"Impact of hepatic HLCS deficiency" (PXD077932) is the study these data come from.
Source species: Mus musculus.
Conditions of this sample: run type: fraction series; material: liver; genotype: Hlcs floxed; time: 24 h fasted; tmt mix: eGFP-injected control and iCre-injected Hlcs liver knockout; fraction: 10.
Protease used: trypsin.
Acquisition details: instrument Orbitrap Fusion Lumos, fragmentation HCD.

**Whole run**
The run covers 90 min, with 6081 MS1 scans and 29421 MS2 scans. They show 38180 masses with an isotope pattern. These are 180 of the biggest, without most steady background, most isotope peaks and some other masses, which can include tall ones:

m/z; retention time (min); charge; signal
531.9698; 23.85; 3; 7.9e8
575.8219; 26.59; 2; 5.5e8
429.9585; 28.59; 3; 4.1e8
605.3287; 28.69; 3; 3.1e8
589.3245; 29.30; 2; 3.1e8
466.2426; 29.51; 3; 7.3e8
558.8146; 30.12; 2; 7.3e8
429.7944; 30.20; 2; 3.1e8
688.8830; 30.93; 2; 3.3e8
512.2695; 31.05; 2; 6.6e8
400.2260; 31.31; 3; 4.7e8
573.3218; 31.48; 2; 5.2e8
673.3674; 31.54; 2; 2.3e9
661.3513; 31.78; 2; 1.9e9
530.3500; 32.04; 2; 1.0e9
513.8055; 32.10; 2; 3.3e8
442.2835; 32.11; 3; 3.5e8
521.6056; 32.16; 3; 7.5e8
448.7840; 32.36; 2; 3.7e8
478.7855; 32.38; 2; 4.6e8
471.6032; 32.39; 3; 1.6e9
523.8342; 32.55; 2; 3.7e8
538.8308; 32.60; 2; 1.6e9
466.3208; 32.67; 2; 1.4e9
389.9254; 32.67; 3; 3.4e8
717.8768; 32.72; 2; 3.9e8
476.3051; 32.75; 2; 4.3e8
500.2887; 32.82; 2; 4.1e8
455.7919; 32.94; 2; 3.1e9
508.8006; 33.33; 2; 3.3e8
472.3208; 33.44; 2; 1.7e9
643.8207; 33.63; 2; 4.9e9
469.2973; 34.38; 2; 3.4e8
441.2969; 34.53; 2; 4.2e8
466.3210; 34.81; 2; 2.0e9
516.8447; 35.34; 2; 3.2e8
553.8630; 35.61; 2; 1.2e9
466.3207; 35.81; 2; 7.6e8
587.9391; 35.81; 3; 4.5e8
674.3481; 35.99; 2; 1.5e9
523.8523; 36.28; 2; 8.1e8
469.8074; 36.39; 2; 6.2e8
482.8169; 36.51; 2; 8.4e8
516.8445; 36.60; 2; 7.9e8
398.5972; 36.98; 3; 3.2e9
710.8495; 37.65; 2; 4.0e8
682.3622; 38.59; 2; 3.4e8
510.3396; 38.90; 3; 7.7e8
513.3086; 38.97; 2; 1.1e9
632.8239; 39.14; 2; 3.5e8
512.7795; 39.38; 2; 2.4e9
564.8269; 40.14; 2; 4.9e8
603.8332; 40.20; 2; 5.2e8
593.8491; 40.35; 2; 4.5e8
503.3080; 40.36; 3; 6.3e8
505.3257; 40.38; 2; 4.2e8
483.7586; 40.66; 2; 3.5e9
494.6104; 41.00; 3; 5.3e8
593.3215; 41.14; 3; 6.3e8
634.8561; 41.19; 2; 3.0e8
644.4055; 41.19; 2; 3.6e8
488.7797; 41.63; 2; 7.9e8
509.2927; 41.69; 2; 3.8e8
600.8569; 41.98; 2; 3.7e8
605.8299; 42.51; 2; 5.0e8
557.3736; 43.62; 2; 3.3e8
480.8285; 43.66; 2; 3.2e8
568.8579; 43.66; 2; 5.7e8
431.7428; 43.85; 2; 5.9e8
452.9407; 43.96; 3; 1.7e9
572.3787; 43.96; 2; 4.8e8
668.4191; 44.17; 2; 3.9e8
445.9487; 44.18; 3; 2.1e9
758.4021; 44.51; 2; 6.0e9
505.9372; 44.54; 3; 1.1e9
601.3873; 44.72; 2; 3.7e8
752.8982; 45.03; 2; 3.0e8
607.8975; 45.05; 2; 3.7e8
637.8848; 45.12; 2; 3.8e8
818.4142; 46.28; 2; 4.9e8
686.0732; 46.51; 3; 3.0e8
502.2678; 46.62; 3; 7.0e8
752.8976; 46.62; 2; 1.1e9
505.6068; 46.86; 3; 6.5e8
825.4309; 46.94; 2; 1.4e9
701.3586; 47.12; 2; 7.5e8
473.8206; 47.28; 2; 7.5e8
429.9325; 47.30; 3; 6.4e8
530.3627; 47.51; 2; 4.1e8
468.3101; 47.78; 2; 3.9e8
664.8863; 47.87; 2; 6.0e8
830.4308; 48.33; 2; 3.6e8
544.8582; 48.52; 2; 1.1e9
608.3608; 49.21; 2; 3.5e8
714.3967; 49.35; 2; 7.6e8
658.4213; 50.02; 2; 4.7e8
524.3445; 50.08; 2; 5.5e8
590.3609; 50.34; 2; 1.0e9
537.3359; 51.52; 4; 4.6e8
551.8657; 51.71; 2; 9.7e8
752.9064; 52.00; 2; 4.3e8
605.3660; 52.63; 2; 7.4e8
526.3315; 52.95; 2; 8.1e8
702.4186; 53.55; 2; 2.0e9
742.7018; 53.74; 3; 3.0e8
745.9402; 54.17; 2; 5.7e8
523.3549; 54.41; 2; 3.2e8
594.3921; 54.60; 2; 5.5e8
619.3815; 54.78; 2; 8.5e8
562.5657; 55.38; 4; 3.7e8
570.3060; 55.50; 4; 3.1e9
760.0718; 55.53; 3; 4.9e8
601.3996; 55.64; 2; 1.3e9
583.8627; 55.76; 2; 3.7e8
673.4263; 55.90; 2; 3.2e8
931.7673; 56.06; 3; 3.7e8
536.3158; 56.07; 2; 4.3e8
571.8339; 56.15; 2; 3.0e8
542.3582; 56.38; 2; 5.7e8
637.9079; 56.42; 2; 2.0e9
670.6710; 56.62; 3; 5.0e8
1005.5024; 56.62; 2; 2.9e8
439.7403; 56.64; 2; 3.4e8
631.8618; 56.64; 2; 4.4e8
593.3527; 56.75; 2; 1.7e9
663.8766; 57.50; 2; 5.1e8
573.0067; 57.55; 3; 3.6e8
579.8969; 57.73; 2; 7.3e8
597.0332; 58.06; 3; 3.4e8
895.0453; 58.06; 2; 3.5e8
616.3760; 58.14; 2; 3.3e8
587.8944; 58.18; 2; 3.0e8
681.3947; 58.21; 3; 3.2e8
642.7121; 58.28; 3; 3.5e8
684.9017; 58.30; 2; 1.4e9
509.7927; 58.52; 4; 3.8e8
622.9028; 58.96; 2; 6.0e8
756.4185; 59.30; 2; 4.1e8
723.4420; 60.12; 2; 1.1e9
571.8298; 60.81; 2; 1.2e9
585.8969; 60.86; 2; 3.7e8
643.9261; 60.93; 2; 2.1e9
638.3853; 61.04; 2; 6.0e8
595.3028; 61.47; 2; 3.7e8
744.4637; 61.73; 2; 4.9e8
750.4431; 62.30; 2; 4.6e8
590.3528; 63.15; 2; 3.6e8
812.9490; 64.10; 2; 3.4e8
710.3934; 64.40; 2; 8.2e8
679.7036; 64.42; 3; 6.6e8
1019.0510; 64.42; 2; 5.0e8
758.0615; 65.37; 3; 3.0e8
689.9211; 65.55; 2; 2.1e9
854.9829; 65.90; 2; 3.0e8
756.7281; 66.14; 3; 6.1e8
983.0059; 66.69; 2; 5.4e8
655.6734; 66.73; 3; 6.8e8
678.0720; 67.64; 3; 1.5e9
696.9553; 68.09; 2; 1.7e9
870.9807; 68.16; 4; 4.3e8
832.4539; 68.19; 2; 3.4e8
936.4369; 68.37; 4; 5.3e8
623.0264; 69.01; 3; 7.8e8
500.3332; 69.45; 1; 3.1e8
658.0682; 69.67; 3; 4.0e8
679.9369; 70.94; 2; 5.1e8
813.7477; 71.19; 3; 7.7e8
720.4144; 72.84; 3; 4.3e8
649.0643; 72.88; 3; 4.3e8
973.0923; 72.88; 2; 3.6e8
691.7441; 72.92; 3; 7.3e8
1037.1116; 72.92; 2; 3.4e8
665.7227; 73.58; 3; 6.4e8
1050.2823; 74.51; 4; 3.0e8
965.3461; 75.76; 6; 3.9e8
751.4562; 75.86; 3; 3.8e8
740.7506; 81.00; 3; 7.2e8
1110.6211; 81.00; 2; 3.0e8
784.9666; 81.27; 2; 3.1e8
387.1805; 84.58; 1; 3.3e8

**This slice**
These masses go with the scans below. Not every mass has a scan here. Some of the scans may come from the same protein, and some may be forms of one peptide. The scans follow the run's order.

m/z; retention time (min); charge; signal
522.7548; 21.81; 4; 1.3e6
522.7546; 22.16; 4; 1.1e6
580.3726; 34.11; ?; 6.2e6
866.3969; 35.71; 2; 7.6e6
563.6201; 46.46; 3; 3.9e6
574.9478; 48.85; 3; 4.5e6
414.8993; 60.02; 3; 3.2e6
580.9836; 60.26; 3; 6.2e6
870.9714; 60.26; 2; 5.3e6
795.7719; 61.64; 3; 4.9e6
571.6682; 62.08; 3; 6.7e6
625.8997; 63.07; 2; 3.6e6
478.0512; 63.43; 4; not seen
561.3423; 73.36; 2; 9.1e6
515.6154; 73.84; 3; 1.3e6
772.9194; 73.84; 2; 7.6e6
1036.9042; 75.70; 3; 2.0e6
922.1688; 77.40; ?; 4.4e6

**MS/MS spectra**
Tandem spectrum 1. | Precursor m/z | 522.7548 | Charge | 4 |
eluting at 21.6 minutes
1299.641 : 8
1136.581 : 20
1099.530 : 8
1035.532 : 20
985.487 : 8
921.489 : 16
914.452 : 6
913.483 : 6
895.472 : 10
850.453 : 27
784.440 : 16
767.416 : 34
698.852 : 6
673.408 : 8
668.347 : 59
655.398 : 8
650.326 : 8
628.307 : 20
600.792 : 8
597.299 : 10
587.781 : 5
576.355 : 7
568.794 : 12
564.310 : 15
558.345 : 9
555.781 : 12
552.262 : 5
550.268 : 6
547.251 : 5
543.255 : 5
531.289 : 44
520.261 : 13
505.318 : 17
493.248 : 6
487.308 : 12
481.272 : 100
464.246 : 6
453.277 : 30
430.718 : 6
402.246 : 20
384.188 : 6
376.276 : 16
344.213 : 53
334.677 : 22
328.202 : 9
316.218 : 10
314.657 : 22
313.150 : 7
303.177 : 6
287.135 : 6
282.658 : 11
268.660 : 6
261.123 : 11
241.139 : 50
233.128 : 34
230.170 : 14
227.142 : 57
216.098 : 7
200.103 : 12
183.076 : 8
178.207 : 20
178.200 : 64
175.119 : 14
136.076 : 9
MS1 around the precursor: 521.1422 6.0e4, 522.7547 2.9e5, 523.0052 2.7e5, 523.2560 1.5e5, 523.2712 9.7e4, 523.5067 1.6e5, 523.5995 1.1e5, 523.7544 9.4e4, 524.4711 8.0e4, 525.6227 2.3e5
Peaks accounted for: 175.119 -> y1 +R; 303.177 -> y2 +Q; 402.246 -> y3 +V; 531.289 -> y4 +E; 668.347 -> y5 +H; 334.677 -> y5 2+; 767.416 -> y6 +V; 914.452 -> y7 +M[Oxidation]; 985.487 -> y8 +A; 493.248 -> y8 2+; 1099.530 -> y9 +N; 550.268 -> y9 2+; 600.792 -> y10 2+ +T; 344.213 -> b1 +[TMT6plex]-N; 481.272 -> b2 +H; 241.139 -> b2 2+; 628.307 -> b3 +M[Oxidation]; 314.657 -> b3 2+; 552.262 -> b7 2+; 587.781 -> b8 2+ +A; 850.453 -> y7-CH4SO; 921.489 -> y8-CH4SO; 1035.532 -> y9-CH4SO; 1136.581 -> y10-CH4SO; 568.794 -> y10-CH4SO 2+; 1299.641 -> y11-CH4SO; 464.246 -> b2-NH3; 564.310 -> b3-CH4SO; 543.255 -> b7-H2O 2+; 316.218 -> a1; 453.277 -> a2; 216.098 -> int(TN); 233.128 -> int(PY-CO); 261.123 -> int(PY); 287.135 -> int(TNA); 547.251 -> int(PYTNA); 136.076 -> imm(Y); 230.170 -> whole tag
Peptide: [TMT6plex]-NHM[Oxidation]PYTNAM[Oxidation]VHEVQR
P(correct): 99%
Could also be: none found
Protein: Cytochrome P450 2C40 (Cyp2c40, P56657)

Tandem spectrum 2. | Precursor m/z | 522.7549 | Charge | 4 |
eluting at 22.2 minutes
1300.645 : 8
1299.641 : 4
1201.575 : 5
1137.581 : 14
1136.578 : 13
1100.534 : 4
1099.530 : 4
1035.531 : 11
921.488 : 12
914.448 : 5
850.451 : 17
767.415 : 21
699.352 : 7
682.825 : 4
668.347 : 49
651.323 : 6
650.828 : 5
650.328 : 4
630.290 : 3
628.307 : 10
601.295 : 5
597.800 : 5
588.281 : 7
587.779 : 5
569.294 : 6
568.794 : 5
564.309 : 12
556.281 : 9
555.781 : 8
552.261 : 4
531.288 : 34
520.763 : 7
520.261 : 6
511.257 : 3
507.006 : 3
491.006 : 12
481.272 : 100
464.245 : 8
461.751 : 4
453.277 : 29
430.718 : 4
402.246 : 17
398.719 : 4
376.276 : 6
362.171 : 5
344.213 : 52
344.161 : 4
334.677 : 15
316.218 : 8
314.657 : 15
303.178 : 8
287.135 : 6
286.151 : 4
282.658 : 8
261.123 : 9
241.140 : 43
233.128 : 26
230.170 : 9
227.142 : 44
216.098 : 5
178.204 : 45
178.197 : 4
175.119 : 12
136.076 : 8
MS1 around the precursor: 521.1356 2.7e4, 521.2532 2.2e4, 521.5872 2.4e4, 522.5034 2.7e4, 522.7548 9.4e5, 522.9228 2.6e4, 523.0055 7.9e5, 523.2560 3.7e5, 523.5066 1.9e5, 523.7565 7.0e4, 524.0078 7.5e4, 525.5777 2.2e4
Same precursor as scan 1. Shared peaks include that scan's y2, y3, y4, y5, y5 2+, y6, y7 and y9.
Peaks accounted for: 175.119 -> y1 +R; 303.178 -> y2 +Q; 402.246 -> y3 +V; 531.288 -> y4 +E; 668.347 -> y5 +H; 334.677 -> y5 2+; 767.415 -> y6 +V; 914.448 -> y7 +M[Oxidation]; 1099.530 -> y9 +NA; 344.213 -> b1 +[TMT6plex]-N; 481.272 -> b2 +H; 241.140 -> b2 2+; 628.307 -> b3 +M[Oxidation]; 314.657 -> b3 2+; 552.261 -> b7 2+; 587.779 -> b8 2+ +A; 286.151 -> y2-NH3; 651.323 -> y5-NH3; 850.451 -> y7-CH4SO; 921.488 -> y8-CH4SO; 1035.531 -> y9-CH4SO; 1136.578 -> y10-CH4SO; 1299.641 -> y11-CH4SO; 464.245 -> b2-NH3; 564.309 -> b3-CH4SO; 316.218 -> a1; 453.277 -> a2; 216.098 -> int(TN); 233.128 -> int(PY-CO); 261.123 -> int(PY); 287.135 -> int(TNA); 344.161 -> int(PYT-H2O); 362.171 -> int(PYT); 136.076 -> imm(Y); 230.170 -> whole tag; 588.281 -> b8 2+ M+1; 1100.534 -> y9 M+1; 1137.581 -> y10-CH4SO M+1
Peptide: [TMT6plex]-NHM[Oxidation]PYTNAM[Oxidation]VHEVQR
P(correct): 99%
Could also be: none found
Protein: Cytochrome P450 2C40 (Cyp2c40, P56657)

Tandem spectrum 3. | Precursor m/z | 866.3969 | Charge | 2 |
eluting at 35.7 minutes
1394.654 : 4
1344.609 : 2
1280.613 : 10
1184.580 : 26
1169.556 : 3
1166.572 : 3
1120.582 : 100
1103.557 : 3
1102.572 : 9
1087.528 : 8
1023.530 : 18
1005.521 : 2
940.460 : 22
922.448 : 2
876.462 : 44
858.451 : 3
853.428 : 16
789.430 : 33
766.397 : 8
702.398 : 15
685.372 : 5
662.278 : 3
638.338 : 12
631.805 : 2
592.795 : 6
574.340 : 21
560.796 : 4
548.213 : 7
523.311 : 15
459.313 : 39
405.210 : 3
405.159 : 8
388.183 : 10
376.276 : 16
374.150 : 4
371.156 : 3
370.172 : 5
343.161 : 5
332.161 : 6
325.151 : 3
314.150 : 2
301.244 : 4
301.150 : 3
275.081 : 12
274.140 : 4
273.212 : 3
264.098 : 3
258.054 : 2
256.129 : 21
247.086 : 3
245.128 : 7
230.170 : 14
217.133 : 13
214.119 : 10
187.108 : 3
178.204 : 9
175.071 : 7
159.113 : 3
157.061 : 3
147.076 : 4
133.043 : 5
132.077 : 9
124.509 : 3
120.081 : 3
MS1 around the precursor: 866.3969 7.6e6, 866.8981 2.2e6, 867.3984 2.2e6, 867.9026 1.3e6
Peaks accounted for: 376.276 -> y1 +K[TMT6plex]; 523.311 -> y2 +M[Oxidation]; 638.338 -> y3 +D; 766.397 -> y4 +Q; 853.428 -> y5 +S; 940.460 -> y6 +S; 1087.528 -> y7 +F; 1184.580 -> y8 +P; 592.795 -> y8 2+; 1344.609 -> y9 +C[Carbamidomethyl]; 175.071 -> b2 +SS; 274.140 -> b3 +V; 388.183 -> b4 +N; 548.213 -> b5 +C[Carbamidomethyl]; 459.313 -> y2-CH4SO; 574.340 -> y3-CH4SO; 702.398 -> y4-CH4SO; 789.430 -> y5-CH4SO; 876.462 -> y6-CH4SO; 922.448 -> y6-H2O; 1023.530 -> y7-CH4SO; 1120.582 -> y8-CH4SO; 1166.572 -> y8-H2O; 560.796 -> y8-CH4SO 2+; 1280.613 -> y9-CH4SO; 1394.654 -> y10-CH4SO; 157.061 -> b2-H2O; 256.129 -> b3-H2O; 370.172 -> b4-H2O; 371.156 -> b4-NH3; 147.076 -> a2; 301.150 -> int(SVN); 314.150 -> int(PFS-H2O); 332.161 -> int(PFS); 374.150 -> int(VNC[Carbamidomethyl]); 405.159 -> int(C[Carbamidomethyl]PF); 662.278 -> int(PFSSQD); 120.081 -> imm(F); 133.043 -> imm(C(cam)); 230.170 -> whole tag
Peptide: SSVNC[Carbamidomethyl]PFSSQDM[Oxidation]K[TMT6plex]
P(correct): 99%
Could also be: none found
Protein: ATP-dependent RNA helicase A (Dhx9, O70133)

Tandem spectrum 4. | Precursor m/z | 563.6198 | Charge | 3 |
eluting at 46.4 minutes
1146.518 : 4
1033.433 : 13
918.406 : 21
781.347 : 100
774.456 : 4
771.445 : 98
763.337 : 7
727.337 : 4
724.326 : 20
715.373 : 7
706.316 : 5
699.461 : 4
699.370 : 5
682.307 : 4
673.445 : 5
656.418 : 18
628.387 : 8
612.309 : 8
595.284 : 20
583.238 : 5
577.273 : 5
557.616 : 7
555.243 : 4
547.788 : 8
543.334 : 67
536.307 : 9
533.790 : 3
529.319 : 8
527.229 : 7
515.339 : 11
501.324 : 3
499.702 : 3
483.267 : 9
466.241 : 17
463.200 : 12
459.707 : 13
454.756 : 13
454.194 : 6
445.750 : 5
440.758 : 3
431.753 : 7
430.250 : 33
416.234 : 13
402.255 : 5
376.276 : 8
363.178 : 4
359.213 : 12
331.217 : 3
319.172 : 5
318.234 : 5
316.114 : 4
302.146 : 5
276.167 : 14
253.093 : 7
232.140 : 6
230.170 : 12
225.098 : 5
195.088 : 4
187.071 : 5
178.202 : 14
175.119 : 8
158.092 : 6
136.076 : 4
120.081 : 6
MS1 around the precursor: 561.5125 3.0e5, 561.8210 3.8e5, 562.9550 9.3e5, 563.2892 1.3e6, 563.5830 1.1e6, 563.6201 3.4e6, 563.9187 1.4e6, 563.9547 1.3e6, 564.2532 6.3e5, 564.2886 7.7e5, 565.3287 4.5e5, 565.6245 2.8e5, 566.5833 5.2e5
Peaks accounted for: 175.119 -> y1 +R; 232.140 -> y2 +G; 319.172 -> y3 +S; 466.241 -> y4 +F; 595.284 -> y5 +E; 724.326 -> y6 +E; 781.347 -> y7 +G; 918.406 -> y8 +H; 459.707 -> y8 2+; 1033.433 -> y9 +D; 1146.518 -> y10 +I; 359.213 -> b1 +[TMT6plex]-E; 430.250 -> b2 +A; 543.334 -> b3 +L; 656.418 -> b4 +I; 771.445 -> b5 +D; 454.756 -> b6 2+ +H; 483.267 -> b7 2+ +G; 547.788 -> b8 2+ +E; 612.309 -> b9 2+ +E; 158.092 -> y1-NH3; 302.146 -> y3-NH3; 577.273 -> y5-H2O; 706.316 -> y6-H2O; 763.337 -> y7-H2O; 445.750 -> b6-H2O 2+; 331.217 -> a1; 402.255 -> a2; 515.339 -> a3; 557.616 -> prec-H2O 3+; 187.071 -> int(GE); 195.088 -> int(HG); 225.098 -> int(DH-CO); 253.093 -> int(DH); 316.114 -> int(GEE); 120.081 -> imm(F); 230.170 -> whole tag
Peptide: [TMT6plex]-EALIDHGEEFSGR
P(correct): 99%
Could also be: none found
Protein: Cytochrome P450 2C40 (Cyp2c40, P56657) (or a close relative)

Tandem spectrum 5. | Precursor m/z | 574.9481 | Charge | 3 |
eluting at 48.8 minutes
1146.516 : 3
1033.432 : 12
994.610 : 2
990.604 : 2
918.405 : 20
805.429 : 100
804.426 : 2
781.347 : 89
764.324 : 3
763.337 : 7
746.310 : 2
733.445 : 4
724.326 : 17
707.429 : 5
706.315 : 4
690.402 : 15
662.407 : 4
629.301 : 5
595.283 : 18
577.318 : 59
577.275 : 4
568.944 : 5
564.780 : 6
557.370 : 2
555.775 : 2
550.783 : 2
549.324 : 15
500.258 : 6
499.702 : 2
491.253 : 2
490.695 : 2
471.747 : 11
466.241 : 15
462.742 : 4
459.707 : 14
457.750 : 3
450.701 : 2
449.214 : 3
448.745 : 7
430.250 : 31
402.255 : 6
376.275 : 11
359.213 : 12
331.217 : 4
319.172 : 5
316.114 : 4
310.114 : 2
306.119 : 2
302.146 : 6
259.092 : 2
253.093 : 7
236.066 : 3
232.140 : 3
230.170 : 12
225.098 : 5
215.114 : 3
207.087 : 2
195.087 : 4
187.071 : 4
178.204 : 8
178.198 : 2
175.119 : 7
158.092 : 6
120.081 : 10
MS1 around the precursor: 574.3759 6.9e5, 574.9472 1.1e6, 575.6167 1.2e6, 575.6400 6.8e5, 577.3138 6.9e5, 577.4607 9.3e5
Peaks accounted for: 175.119 -> y1 +R; 232.140 -> y2 +G; 319.172 -> y3 +S; 466.241 -> y4 +F; 595.283 -> y5 +E; 724.326 -> y6 +E; 781.347 -> y7 +G; 918.405 -> y8 +H; 459.707 -> y8 2+; 1033.432 -> y9 +D; 1146.516 -> y10 +I; 359.213 -> b1 +[TMT6plex]-E; 430.250 -> b2 +A; 577.318 -> b3 +F; 690.402 -> b4 +I; 805.429 -> b5 +D; 471.747 -> b6 2+ +H; 500.258 -> b7 2+ +G; 564.780 -> b8 2+ +E; 629.301 -> b9 2+ +E; 158.092 -> y1-NH3; 215.114 -> y2-NH3; 302.146 -> y3-NH3; 449.214 -> y4-NH3; 577.275 -> y5-H2O; 706.315 -> y6-H2O; 763.337 -> y7-H2O; 764.324 -> y7-NH3; 450.701 -> y8-H2O 2+; 462.742 -> b6-H2O 2+; 491.253 -> b7-H2O 2+; 555.775 -> b8-H2O 2+; 331.217 -> a1; 402.255 -> a2; 549.324 -> a3; 662.407 -> a4; 568.944 -> prec-H2O 3+; 187.071 -> int(GE); 195.087 -> int(HG); 225.098 -> int(DH-CO); 253.093 -> int(DH); 259.092 -> int(EE); 310.114 -> int(DHG); 316.114 -> int(GEE); 120.081 -> imm(F); 230.170 -> whole tag
Peptide: [TMT6plex]-EAFIDHGEEFSGR
P(correct): 99%
Could also be: none found
Protein: a variant or close relative of Cytochrome P450 2C40 (Cyp2c40, P56657)

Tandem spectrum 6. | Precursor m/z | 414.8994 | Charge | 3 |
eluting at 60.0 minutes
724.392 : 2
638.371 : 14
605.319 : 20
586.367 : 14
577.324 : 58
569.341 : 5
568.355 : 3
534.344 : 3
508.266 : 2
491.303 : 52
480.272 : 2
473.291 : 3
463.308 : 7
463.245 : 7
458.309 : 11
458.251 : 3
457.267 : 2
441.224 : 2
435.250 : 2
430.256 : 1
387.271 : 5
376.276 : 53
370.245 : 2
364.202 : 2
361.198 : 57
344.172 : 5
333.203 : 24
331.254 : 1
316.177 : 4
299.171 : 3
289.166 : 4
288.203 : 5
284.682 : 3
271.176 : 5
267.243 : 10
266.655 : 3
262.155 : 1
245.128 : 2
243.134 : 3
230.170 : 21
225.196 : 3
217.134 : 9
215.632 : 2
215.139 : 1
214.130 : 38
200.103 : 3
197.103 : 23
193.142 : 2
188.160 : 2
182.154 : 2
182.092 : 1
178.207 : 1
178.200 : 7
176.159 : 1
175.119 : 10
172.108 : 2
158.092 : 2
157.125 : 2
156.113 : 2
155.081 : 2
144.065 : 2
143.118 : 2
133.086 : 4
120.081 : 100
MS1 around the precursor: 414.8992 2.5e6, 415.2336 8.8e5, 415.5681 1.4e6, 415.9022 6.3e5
Peaks accounted for: 376.276 -> y1 +K[TMT6plex]; 491.303 -> y2 +D; 638.371 -> y3 +F; 214.130 -> b2 +GR; 361.198 -> b3 +F; 458.251 -> b4 +P; 605.319 -> b5 +F; 473.291 -> y2-H2O; 197.103 -> b2-NH3; 344.172 -> b3-NH3; 441.224 -> b4-NH3; 333.203 -> a3; 430.256 -> a4; 577.324 -> a5; 217.134 -> int(FP-CO); 245.128 -> int(FP); 120.081 -> imm(F); 230.170 -> whole tag
Peptide: GRFPFFDK[TMT6plex]
P(correct): 99%
Could also be: none found
Protein: a variant or close relative of Cytochrome P450 2C40 (Cyp2c40, P56657)

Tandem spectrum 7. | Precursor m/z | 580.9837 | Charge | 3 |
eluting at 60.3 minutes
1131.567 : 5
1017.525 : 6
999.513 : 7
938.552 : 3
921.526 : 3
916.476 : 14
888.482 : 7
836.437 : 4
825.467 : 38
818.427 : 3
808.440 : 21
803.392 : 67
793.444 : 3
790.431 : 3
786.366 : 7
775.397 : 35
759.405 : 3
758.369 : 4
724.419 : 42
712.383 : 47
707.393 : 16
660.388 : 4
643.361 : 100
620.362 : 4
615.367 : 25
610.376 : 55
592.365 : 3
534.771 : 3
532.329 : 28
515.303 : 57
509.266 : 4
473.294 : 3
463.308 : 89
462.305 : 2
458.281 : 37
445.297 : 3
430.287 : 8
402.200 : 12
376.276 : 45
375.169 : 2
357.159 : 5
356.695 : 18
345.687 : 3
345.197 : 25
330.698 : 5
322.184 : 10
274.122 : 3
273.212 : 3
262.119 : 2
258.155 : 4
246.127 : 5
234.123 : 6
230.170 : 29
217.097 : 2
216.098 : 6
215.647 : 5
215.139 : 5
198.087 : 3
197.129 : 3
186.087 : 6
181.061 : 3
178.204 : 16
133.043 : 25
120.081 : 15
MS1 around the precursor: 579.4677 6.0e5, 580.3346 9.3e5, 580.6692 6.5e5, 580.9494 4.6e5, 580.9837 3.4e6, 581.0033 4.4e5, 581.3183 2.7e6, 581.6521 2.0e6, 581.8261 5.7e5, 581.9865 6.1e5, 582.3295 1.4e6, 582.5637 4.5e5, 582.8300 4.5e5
Peaks accounted for: 376.276 -> y1 +K[TMT6plex]; 463.308 -> y2 +S; 610.376 -> y3 +F; 724.419 -> y4 +N; 825.467 -> y5 +T; 938.552 -> y6 +L; 345.197 -> b1 +[TMT6plex]-D; 458.281 -> b2 +I; 515.303 -> b3 +G; 643.361 -> b4 +Q; 803.392 -> b5 +C[Carbamidomethyl]; 916.476 -> b6 +L; 1017.525 -> b7 +T; 1131.567 -> b8 +N; 445.297 -> y2-H2O; 592.365 -> y3-H2O; 707.393 -> y4-NH3; 808.440 -> y5-NH3; 921.526 -> y6-NH3; 786.366 -> b5-NH3; 999.513 -> b7-H2O; 430.287 -> a2; 615.367 -> a4; 775.397 -> a5; 888.482 -> a6; 186.087 -> int(GQ); 197.129 -> int(LT-H2O); 198.087 -> int(TN-H2O); 215.139 -> int(LT); 216.098 -> int(TN); 234.123 -> int(NF-CO); 246.127 -> int(C[Carbamidomethyl]L-CO); 262.119 -> int(NF); 274.122 -> int(C[Carbamidomethyl]L); 357.159 -> int(C[Carbamidomethyl]LT-H2O); 375.169 -> int(C[Carbamidomethyl]LT); 120.081 -> imm(F); 133.043 -> imm(C(cam)); 230.170 -> whole tag
Peptide: [TMT6plex]-DIGQC[Carbamidomethyl]LTNFSK[TMT6plex]
P(correct): 99%
Could also be: none found
Protein: Cytochrome P450 2C40 (Cyp2c40, P56657)

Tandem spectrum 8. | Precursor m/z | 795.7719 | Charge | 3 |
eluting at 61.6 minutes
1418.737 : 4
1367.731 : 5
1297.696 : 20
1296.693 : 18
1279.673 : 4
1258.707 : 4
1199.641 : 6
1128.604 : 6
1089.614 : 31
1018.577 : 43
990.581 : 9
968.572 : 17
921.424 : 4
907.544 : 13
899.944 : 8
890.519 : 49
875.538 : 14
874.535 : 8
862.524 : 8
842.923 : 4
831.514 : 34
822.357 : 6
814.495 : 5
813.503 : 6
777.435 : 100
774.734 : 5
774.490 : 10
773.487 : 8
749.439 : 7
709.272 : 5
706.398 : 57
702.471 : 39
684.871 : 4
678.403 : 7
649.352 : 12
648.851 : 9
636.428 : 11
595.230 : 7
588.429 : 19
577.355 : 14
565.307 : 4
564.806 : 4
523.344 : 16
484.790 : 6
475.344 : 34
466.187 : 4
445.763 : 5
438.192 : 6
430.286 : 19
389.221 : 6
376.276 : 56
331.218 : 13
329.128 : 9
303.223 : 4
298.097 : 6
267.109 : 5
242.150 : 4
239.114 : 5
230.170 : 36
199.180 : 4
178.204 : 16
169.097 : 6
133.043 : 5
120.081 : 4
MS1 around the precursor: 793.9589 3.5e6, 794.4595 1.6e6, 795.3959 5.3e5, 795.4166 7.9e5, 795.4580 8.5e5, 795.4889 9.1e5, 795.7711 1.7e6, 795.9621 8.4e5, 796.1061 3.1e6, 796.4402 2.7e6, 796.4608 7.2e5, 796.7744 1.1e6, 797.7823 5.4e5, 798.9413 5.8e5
Peaks accounted for: 376.276 -> y1 +K[TMT6plex]; 475.344 -> y2 +V; 588.429 -> y3 +L; 702.471 -> y4 +N; 831.514 -> y5 +E; 968.572 -> y6 +H; 484.790 -> y6 2+; 1128.604 -> y7 +C[Carbamidomethyl]; 564.806 -> y7 2+; 1199.641 -> y8 +A; 1296.693 -> y9 +P; 648.851 -> y9 2+; 1367.731 -> y10 +A; 331.218 -> b1 +[TMT6plex]-T; 430.286 -> b2 +V; 577.355 -> b3 +F; 706.398 -> b4 +E; 777.435 -> b5 +A; 890.519 -> b6 +L; 1018.577 -> b7 +Q; 1089.614 -> b8 +A; 813.503 -> y5-H2O; 814.495 -> y5-NH3; 1279.673 -> y9-NH3; 303.223 -> a1; 678.403 -> a4; 749.439 -> a5; 862.524 -> a6; 990.581 -> a7; 169.097 -> int(AP); 239.114 -> int(HE-CO); 242.150 -> int(LQ); 267.109 -> int(HE); 298.097 -> int(C[Carbamidomethyl]H); 329.128 -> int(PAC[Carbamidomethyl]); 466.187 -> int(PAC[Carbamidomethyl]H); 595.230 -> int(PAC[Carbamidomethyl]HE); 709.272 -> int(PAC[Carbamidomethyl]HEN); 120.081 -> imm(F); 133.043 -> imm(C(cam)); 230.170 -> whole tag; 565.307 -> y7 2+ M+1; 649.352 -> y9 2+ M+1; 1297.696 -> y9 M+1
Peptide: [TMT6plex]-TVFEALQAPAC[Carbamidomethyl]HENLVK[TMT6plex]
P(correct): 99%
Could also be: none found
Protein: AP-2 complex subunit alpha-2 (Ap2a2, P17427)

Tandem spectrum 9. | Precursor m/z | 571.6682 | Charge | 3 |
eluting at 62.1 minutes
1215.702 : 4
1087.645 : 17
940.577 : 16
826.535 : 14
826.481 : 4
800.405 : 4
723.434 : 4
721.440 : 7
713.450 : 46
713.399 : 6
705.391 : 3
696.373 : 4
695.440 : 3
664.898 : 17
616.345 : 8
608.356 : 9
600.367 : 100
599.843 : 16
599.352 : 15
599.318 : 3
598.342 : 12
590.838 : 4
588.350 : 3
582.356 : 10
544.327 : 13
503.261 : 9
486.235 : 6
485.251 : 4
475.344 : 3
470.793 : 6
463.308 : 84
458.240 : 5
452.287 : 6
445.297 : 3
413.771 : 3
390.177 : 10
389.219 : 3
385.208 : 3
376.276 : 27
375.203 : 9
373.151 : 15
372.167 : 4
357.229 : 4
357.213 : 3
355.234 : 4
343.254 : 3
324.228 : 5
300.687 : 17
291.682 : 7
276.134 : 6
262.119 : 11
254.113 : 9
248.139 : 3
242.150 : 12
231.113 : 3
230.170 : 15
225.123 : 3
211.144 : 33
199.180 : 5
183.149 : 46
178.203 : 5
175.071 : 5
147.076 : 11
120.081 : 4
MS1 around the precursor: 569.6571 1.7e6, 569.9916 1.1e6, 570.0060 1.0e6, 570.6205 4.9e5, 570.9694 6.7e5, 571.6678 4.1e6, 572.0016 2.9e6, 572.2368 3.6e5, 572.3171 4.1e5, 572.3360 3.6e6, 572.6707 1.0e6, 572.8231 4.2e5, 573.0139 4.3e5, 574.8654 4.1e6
Peaks accounted for: 376.276 -> y1 +K[TMT6plex]; 463.308 -> y2 +S; 600.367 -> y3 +H; 300.687 -> y3 2+; 713.450 -> y4 +L; 357.229 -> y4 2+; 826.535 -> y5 +L; 413.771 -> y5 2+; 940.577 -> y6 +N; 470.793 -> y6 2+; 1087.645 -> y7 +F; 544.327 -> y7 2+; 1215.702 -> y8 +Q; 608.356 -> y8 2+; 664.898 -> y9 2+ +I; 721.440 -> y10 2+ +L; 175.071 -> b2 +SS; 385.208 -> b4 +PL; 445.297 -> y2-H2O; 582.356 -> y3-H2O; 291.682 -> y3-H2O 2+; 695.440 -> y4-H2O; 599.352 -> y8-H2O 2+; 599.843 -> y8-NH3 2+; 254.113 -> b3-H2O; 147.076 -> a2; 357.213 -> a4; 183.149 -> int(PL-CO); 211.144 -> int(PL); 242.150 -> int(IQ); 248.139 -> int(QF-CO); 262.119 -> int(FN); 276.134 -> int(QF); 324.228 -> int(PLI); 355.234 -> int(LIQ); 375.203 -> int(FNL); 389.219 -> int(IQF); 390.177 -> int(QFN); 452.287 -> int(PLIQ); 503.261 -> int(IQFN); 713.399 -> int(PLIQFN); 120.081 -> imm(F); 230.170 -> whole tag
Peptide: SSPLIQFNLLHSK[TMT6plex]
P(correct): 99%
Could also be: none found
Protein: AP-2 complex subunit alpha-2 (Ap2a2, P17427)

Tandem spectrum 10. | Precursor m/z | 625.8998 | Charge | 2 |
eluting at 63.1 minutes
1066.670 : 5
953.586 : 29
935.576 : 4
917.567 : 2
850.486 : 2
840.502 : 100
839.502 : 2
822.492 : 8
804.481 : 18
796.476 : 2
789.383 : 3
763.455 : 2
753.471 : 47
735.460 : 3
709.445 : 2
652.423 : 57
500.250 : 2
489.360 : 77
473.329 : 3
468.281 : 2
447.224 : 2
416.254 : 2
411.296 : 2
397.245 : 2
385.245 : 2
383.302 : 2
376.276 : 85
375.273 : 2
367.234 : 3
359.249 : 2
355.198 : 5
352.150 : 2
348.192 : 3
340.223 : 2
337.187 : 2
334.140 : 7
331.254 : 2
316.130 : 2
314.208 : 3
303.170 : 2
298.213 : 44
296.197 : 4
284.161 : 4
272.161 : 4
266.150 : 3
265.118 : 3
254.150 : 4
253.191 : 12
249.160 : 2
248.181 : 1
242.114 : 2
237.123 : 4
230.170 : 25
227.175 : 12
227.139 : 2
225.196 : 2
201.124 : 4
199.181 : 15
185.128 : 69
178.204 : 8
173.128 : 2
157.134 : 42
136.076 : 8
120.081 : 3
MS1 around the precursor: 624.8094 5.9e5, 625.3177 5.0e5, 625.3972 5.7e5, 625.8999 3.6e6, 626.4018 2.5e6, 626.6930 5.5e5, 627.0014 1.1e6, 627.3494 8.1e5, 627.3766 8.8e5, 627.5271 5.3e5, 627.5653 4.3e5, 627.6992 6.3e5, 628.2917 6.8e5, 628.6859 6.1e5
Peaks accounted for: 376.276 -> y1 +K[TMT6plex]; 489.360 -> y2 +I; 652.423 -> y3 +Y; 753.471 -> y4 +T; 840.502 -> y5 +S; 953.586 -> y6 +L; 1066.670 -> y7 +L; 185.128 -> b2 +AL; 298.213 -> b3 +L; 411.296 -> b4 +L; 359.249 -> y1-NH3; 735.460 -> y4-H2O; 822.492 -> y5-H2O; 935.576 -> y6-H2O; 157.134 -> a2; 383.302 -> a4; 173.128 -> int(LS-CO); 199.181 -> int(LL-CO); 201.124 -> int(LS); 227.175 -> int(LL); 237.123 -> int(TY-CO); 265.118 -> int(TY); 296.197 -> int(LLS-H2O); 314.208 -> int(LLS); 334.140 -> int(STY-H2O); 352.150 -> int(STY); 136.076 -> imm(Y); 230.170 -> whole tag
Peptide: ALLLSTYIK[TMT6plex]
P(correct): 99%
Could also be: none found
Protein: AP-2 complex subunit alpha-2 (Ap2a2, P17427) (or a close relative)

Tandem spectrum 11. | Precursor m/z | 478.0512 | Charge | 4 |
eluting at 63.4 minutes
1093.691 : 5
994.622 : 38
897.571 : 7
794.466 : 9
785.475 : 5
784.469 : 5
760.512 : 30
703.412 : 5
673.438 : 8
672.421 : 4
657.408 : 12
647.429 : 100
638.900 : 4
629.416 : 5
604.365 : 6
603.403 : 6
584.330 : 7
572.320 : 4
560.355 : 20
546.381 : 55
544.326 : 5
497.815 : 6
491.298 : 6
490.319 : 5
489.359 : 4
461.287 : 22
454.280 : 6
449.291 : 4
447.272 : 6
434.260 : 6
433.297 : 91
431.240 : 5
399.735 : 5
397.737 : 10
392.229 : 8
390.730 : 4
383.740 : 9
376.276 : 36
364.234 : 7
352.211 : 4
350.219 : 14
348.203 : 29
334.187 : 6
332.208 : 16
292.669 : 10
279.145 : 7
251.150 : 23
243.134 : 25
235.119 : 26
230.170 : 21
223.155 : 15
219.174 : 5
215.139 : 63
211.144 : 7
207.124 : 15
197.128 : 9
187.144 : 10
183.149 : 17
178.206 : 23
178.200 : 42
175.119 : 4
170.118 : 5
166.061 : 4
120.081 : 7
Peaks accounted for: 376.276 -> y1 +K[TMT6plex]; 433.297 -> y2 +G; 546.381 -> y3 +I; 647.429 -> y4 +T; 760.512 -> y5 +I; 897.571 -> y6 +H; 449.291 -> y6 2+; 994.622 -> y7 +P; 497.815 -> y7 2+; 1093.691 -> y8 +V; 672.421 -> y10 2+ +HI; 243.134 -> b2 +IE; 703.412 -> b6; 352.211 -> b6 2+; 629.416 -> y4-H2O; 215.139 -> a2; 183.149 -> int(IP-CO); 197.128 -> int(VP); 207.124 -> int(PH-CO); 211.144 -> int(IP); 223.155 -> int(IH-CO); 235.119 -> int(PH); 251.150 -> int(IH); 334.187 -> int(VPH); 348.203 -> int(PIH); 350.219 -> int(HIV); 364.234 -> int(IHI); 447.272 -> int(HIVP); 461.287 -> int(IPIH); 560.355 -> int(PIHIV); 657.408 -> int(PIHIVP); 230.170 -> whole tag
Peptide: IEIPIHIVPHITIGK[TMT6plex]
P(correct): 99%
Could also be: none found
Protein: Lys-63-specific deubiquitinase BRCC36 (Brcc3, P46737)

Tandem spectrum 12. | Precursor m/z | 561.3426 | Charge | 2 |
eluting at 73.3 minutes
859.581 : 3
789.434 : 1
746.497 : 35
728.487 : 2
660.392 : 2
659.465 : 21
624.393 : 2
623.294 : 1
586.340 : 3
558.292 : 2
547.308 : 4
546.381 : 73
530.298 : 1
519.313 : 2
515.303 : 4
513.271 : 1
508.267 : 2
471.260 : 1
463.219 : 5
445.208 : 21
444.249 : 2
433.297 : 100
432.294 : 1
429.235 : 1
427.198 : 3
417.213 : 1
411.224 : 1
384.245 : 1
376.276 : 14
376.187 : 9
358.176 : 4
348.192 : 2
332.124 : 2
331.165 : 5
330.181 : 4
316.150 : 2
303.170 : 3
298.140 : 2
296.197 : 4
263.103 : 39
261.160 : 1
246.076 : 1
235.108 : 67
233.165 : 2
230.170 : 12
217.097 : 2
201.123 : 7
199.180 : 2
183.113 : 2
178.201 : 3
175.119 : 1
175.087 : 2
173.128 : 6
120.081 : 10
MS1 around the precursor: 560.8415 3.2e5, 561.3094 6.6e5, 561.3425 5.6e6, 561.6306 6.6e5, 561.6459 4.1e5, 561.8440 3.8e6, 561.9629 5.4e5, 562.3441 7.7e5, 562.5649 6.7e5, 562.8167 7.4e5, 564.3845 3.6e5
Peaks accounted for: 376.276 -> y1 +K[TMT6plex]; 433.297 -> y2 +G; 546.381 -> y3 +I; 659.465 -> y4 +L; 746.497 -> y5 +S; 859.581 -> y6 +L; 263.103 -> b2 +DF; 376.187 -> b3 +L; 463.219 -> b4 +S; 728.487 -> y5-H2O; 358.176 -> b3-H2O; 445.208 -> b4-H2O; 558.292 -> b5-H2O; 235.108 -> a2; 348.192 -> a3; 173.128 -> int(LS-CO); 183.113 -> int(LS-H2O); 201.123 -> int(LS); 233.165 -> int(FL-CO); 261.160 -> int(FL); 120.081 -> imm(F); 230.170 -> whole tag
Peptide: DFLSLIGK[TMT6plex]
P(correct): 99%
Could also be: none found
Protein: Cytochrome P450 2C40 (Cyp2c40, P56657)

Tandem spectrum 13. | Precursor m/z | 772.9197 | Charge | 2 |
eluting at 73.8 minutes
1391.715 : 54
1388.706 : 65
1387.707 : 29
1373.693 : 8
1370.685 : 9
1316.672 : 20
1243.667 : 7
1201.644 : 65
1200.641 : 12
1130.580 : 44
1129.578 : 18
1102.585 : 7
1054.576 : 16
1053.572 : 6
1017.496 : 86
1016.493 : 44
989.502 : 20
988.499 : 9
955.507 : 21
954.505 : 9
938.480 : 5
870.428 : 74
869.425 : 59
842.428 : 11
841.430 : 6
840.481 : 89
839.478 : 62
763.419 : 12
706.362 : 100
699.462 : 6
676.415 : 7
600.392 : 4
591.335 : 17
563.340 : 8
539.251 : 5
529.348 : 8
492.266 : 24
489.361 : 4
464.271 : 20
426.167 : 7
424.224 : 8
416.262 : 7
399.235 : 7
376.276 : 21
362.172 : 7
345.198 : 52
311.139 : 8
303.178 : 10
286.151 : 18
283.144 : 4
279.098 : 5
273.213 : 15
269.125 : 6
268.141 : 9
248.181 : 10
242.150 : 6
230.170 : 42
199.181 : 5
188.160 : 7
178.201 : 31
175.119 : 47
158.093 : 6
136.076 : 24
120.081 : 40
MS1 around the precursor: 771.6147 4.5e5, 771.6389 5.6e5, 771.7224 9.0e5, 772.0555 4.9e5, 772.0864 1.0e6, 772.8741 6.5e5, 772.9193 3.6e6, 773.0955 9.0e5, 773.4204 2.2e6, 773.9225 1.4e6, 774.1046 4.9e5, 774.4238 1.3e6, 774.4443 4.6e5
Peaks accounted for: 175.119 -> y1 +R; 303.178 -> y2 +Q; 416.262 -> y3 +I; 529.348 -> y4 +L; 676.415 -> y5 +F; 839.478 -> y6 +Y; 954.505 -> y7 +D; 1053.572 -> y8 +V; 1200.641 -> y9 +F; 345.198 -> b1 +[TMT6plex]-D; 492.266 -> b2 +F; 591.335 -> b3 +V; 706.362 -> b4 +D; 869.425 -> b5 +Y; 1016.493 -> b6 +F; 1129.578 -> b7 +L; 158.093 -> y1-NH3; 286.151 -> y2-NH3; 399.235 -> y3-NH3; 464.271 -> a2; 563.340 -> a3; 841.430 -> a5; 988.499 -> a6; 242.150 -> int(IQ); 279.098 -> int(DY); 283.144 -> int(YF-CO); 311.139 -> int(YF); 362.172 -> int(FVD); 424.224 -> int(YFL); 426.167 -> int(DYF); 539.251 -> int(DYFL); 120.081 -> imm(F); 136.076 -> imm(Y); 230.170 -> whole tag
Peptide: [TMT6plex]-DFVDYFLIQR
P(correct): 99%
Could also be: none found
Protein: a variant or close relative of Cytochrome P450 2C40 (Cyp2c40, P56657)

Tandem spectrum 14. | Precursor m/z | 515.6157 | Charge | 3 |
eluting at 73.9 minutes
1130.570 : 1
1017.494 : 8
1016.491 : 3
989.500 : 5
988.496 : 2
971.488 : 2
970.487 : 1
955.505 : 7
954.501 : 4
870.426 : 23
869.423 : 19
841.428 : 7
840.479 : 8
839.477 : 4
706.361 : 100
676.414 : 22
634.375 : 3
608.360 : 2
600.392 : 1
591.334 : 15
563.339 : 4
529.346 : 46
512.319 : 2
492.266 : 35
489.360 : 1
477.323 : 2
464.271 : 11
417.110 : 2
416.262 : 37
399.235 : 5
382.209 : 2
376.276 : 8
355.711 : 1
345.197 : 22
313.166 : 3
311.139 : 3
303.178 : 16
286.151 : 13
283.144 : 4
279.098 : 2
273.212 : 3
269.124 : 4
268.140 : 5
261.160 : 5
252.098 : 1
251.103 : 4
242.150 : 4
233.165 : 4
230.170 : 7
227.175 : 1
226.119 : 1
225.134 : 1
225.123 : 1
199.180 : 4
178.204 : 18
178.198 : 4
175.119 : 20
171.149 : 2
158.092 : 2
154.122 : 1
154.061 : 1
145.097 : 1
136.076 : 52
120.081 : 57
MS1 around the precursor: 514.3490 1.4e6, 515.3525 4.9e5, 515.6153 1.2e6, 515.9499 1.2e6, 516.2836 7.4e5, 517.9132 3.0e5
The same neutral mass as scan 13, in a different charge state and at about the same time. Shared peaks include that scan's b6, y1, y2, y3, y4, y5, y6 and y7.
Peaks accounted for: 175.119 -> y1 +R; 303.178 -> y2 +Q; 416.262 -> y3 +I; 529.346 -> y4 +L; 676.414 -> y5 +F; 839.477 -> y6 +Y; 954.501 -> y7 +D; 345.197 -> b1 +[TMT6plex]-D; 492.266 -> b2 +F; 591.334 -> b3 +V; 706.361 -> b4 +D; 869.423 -> b5 +Y; 1016.491 -> b6 +F; 158.092 -> y1-NH3; 286.151 -> y2-NH3; 399.235 -> y3-NH3; 512.319 -> y4-NH3; 464.271 -> a2; 563.339 -> a3; 841.428 -> a5; 988.496 -> a6; 199.180 -> int(LI-CO); 227.175 -> int(LI); 233.165 -> int(FL-CO); 242.150 -> int(IQ); 251.103 -> int(DY-CO); 261.160 -> int(FL); 279.098 -> int(DY); 283.144 -> int(YF-CO); 311.139 -> int(YF); 120.081 -> imm(F); 136.076 -> imm(Y); 230.170 -> whole tag
Peptide: [TMT6plex]-DFVDYFLIQR
P(correct): 99%
Could also be: none found
Protein: a variant or close relative of Cytochrome P450 2C40 (Cyp2c40, P56657)

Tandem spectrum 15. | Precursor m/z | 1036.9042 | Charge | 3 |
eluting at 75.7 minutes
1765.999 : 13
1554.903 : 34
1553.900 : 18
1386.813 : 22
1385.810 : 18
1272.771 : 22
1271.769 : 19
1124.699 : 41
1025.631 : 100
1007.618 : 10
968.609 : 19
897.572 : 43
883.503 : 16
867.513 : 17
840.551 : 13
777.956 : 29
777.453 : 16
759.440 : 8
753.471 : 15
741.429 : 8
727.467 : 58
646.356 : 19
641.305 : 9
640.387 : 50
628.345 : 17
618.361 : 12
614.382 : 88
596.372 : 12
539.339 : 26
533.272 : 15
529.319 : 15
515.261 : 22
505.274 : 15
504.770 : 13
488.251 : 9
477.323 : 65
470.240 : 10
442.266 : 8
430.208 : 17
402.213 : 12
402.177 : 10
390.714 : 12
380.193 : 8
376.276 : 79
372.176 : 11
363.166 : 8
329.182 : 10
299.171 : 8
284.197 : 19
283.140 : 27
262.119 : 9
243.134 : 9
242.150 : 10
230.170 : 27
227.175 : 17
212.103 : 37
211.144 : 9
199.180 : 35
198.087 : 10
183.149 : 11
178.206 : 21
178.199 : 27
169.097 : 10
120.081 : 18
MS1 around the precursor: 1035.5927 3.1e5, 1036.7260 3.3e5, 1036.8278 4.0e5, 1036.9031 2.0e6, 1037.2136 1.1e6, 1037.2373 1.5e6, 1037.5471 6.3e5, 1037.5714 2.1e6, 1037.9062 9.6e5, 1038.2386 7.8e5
Peaks accounted for: 376.276 -> y1 +K[TMT6plex]; 477.323 -> y2 +T; 614.382 -> y3 +H; 727.467 -> y4 +I; 840.551 -> y5 +I; 897.572 -> y6 +G; 968.609 -> y7 +A; 1025.631 -> y8 +G; 1124.699 -> y9 +V; 1271.769 -> y10 +F; 1385.810 -> y11 +N; 1553.900 -> y13 +PA; 777.453 -> y13 2+; 227.175 -> b2 +II; 284.197 -> b3 +G; 646.356 -> b7; 759.440 -> b8 +L; 596.372 -> y3-H2O; 1007.618 -> y8-H2O; 628.345 -> b7-H2O; 741.429 -> b8-H2O; 199.180 -> a2; 618.361 -> a7; 169.097 -> int(PA); 212.103 -> int(PN); 242.150 -> int(AGI); 243.134 -> int(LE); 262.119 -> int(NF); 283.140 -> int(NPA); 299.171 -> int(GAGI); 329.182 -> int(GSAL); 363.166 -> int(FGSA); 372.176 -> int(LEE); 380.193 -> int(PNPA); 430.208 -> int(PANF); 641.305 -> int(PNPANF); 120.081 -> imm(F); 230.170 -> whole tag; 777.956 -> y13 2+ M+1; 1272.771 -> y10 M+1; 1386.813 -> y11 M+1; 1554.903 -> y13 M+1
Peptide: IIGFGSALLEEVDPNPANFVGAGIIHTK[TMT6plex]
P(correct): 99%
Could also be: none found
Protein: AP-2 complex subunit alpha-2 (Ap2a2, P17427)

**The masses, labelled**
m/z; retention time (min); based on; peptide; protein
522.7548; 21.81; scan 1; [TMT6plex]-NHM[Oxidation]PYTNAM[Oxidation]VHEVQR; Cyp2c40
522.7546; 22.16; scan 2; [TMT6plex]-NHM[Oxidation]PYTNAM[Oxidation]VHEVQR; Cyp2c40
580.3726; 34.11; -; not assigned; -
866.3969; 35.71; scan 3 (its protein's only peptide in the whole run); SSVNC[Carbamidomethyl]PFSSQDM[Oxidation]K[TMT6plex]; Dhx9 (rests on one peptide)
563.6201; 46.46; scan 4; [TMT6plex]-EALIDHGEEFSGR; Cyp2c40 (or a close relative)
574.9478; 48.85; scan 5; [TMT6plex]-EAFIDHGEEFSGR; a variant or close relative of Cyp2c40
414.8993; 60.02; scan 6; GRFPFFDK[TMT6plex]; a variant or close relative of Cyp2c40
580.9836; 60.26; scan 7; [TMT6plex]-DIGQC[Carbamidomethyl]LTNFSK[TMT6plex]; Cyp2c40
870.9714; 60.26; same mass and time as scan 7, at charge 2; [TMT6plex]-DIGQC[Carbamidomethyl]LTNFSK[TMT6plex]; Cyp2c40
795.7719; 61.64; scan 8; [TMT6plex]-TVFEALQAPAC[Carbamidomethyl]HENLVK[TMT6plex]; Ap2a2
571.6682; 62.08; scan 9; SSPLIQFNLLHSK[TMT6plex]; Ap2a2
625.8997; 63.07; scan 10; ALLLSTYIK[TMT6plex]; Ap2a2 (or a close relative)
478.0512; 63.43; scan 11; IEIPIHIVPHITIGK[TMT6plex]; Brcc3
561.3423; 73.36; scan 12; DFLSLIGK[TMT6plex]; Cyp2c40
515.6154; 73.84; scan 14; [TMT6plex]-DFVDYFLIQR; a variant or close relative of Cyp2c40
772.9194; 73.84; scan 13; [TMT6plex]-DFVDYFLIQR; a variant or close relative of Cyp2c40
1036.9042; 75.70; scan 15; IIGFGSALLEEVDPNPANFVGAGIIHTK[TMT6plex]; Ap2a2
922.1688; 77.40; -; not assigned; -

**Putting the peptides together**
- Scans 1, 2, 4, 5, 6, 7, 12, 13 and 14: 7 peptides of Cytochrome P450 2C40 (Cyp2c40, P56657) or of its close relatives.
- Scans 8, 9, 10 and 15: 4 peptides of AP-2 complex subunit alpha-2 (Ap2a2, P17427). These scans cover residues 481-497, 516-528, 538-546 and 869-896 of its 938 residues. 1 of the peptides could also come from a close relative.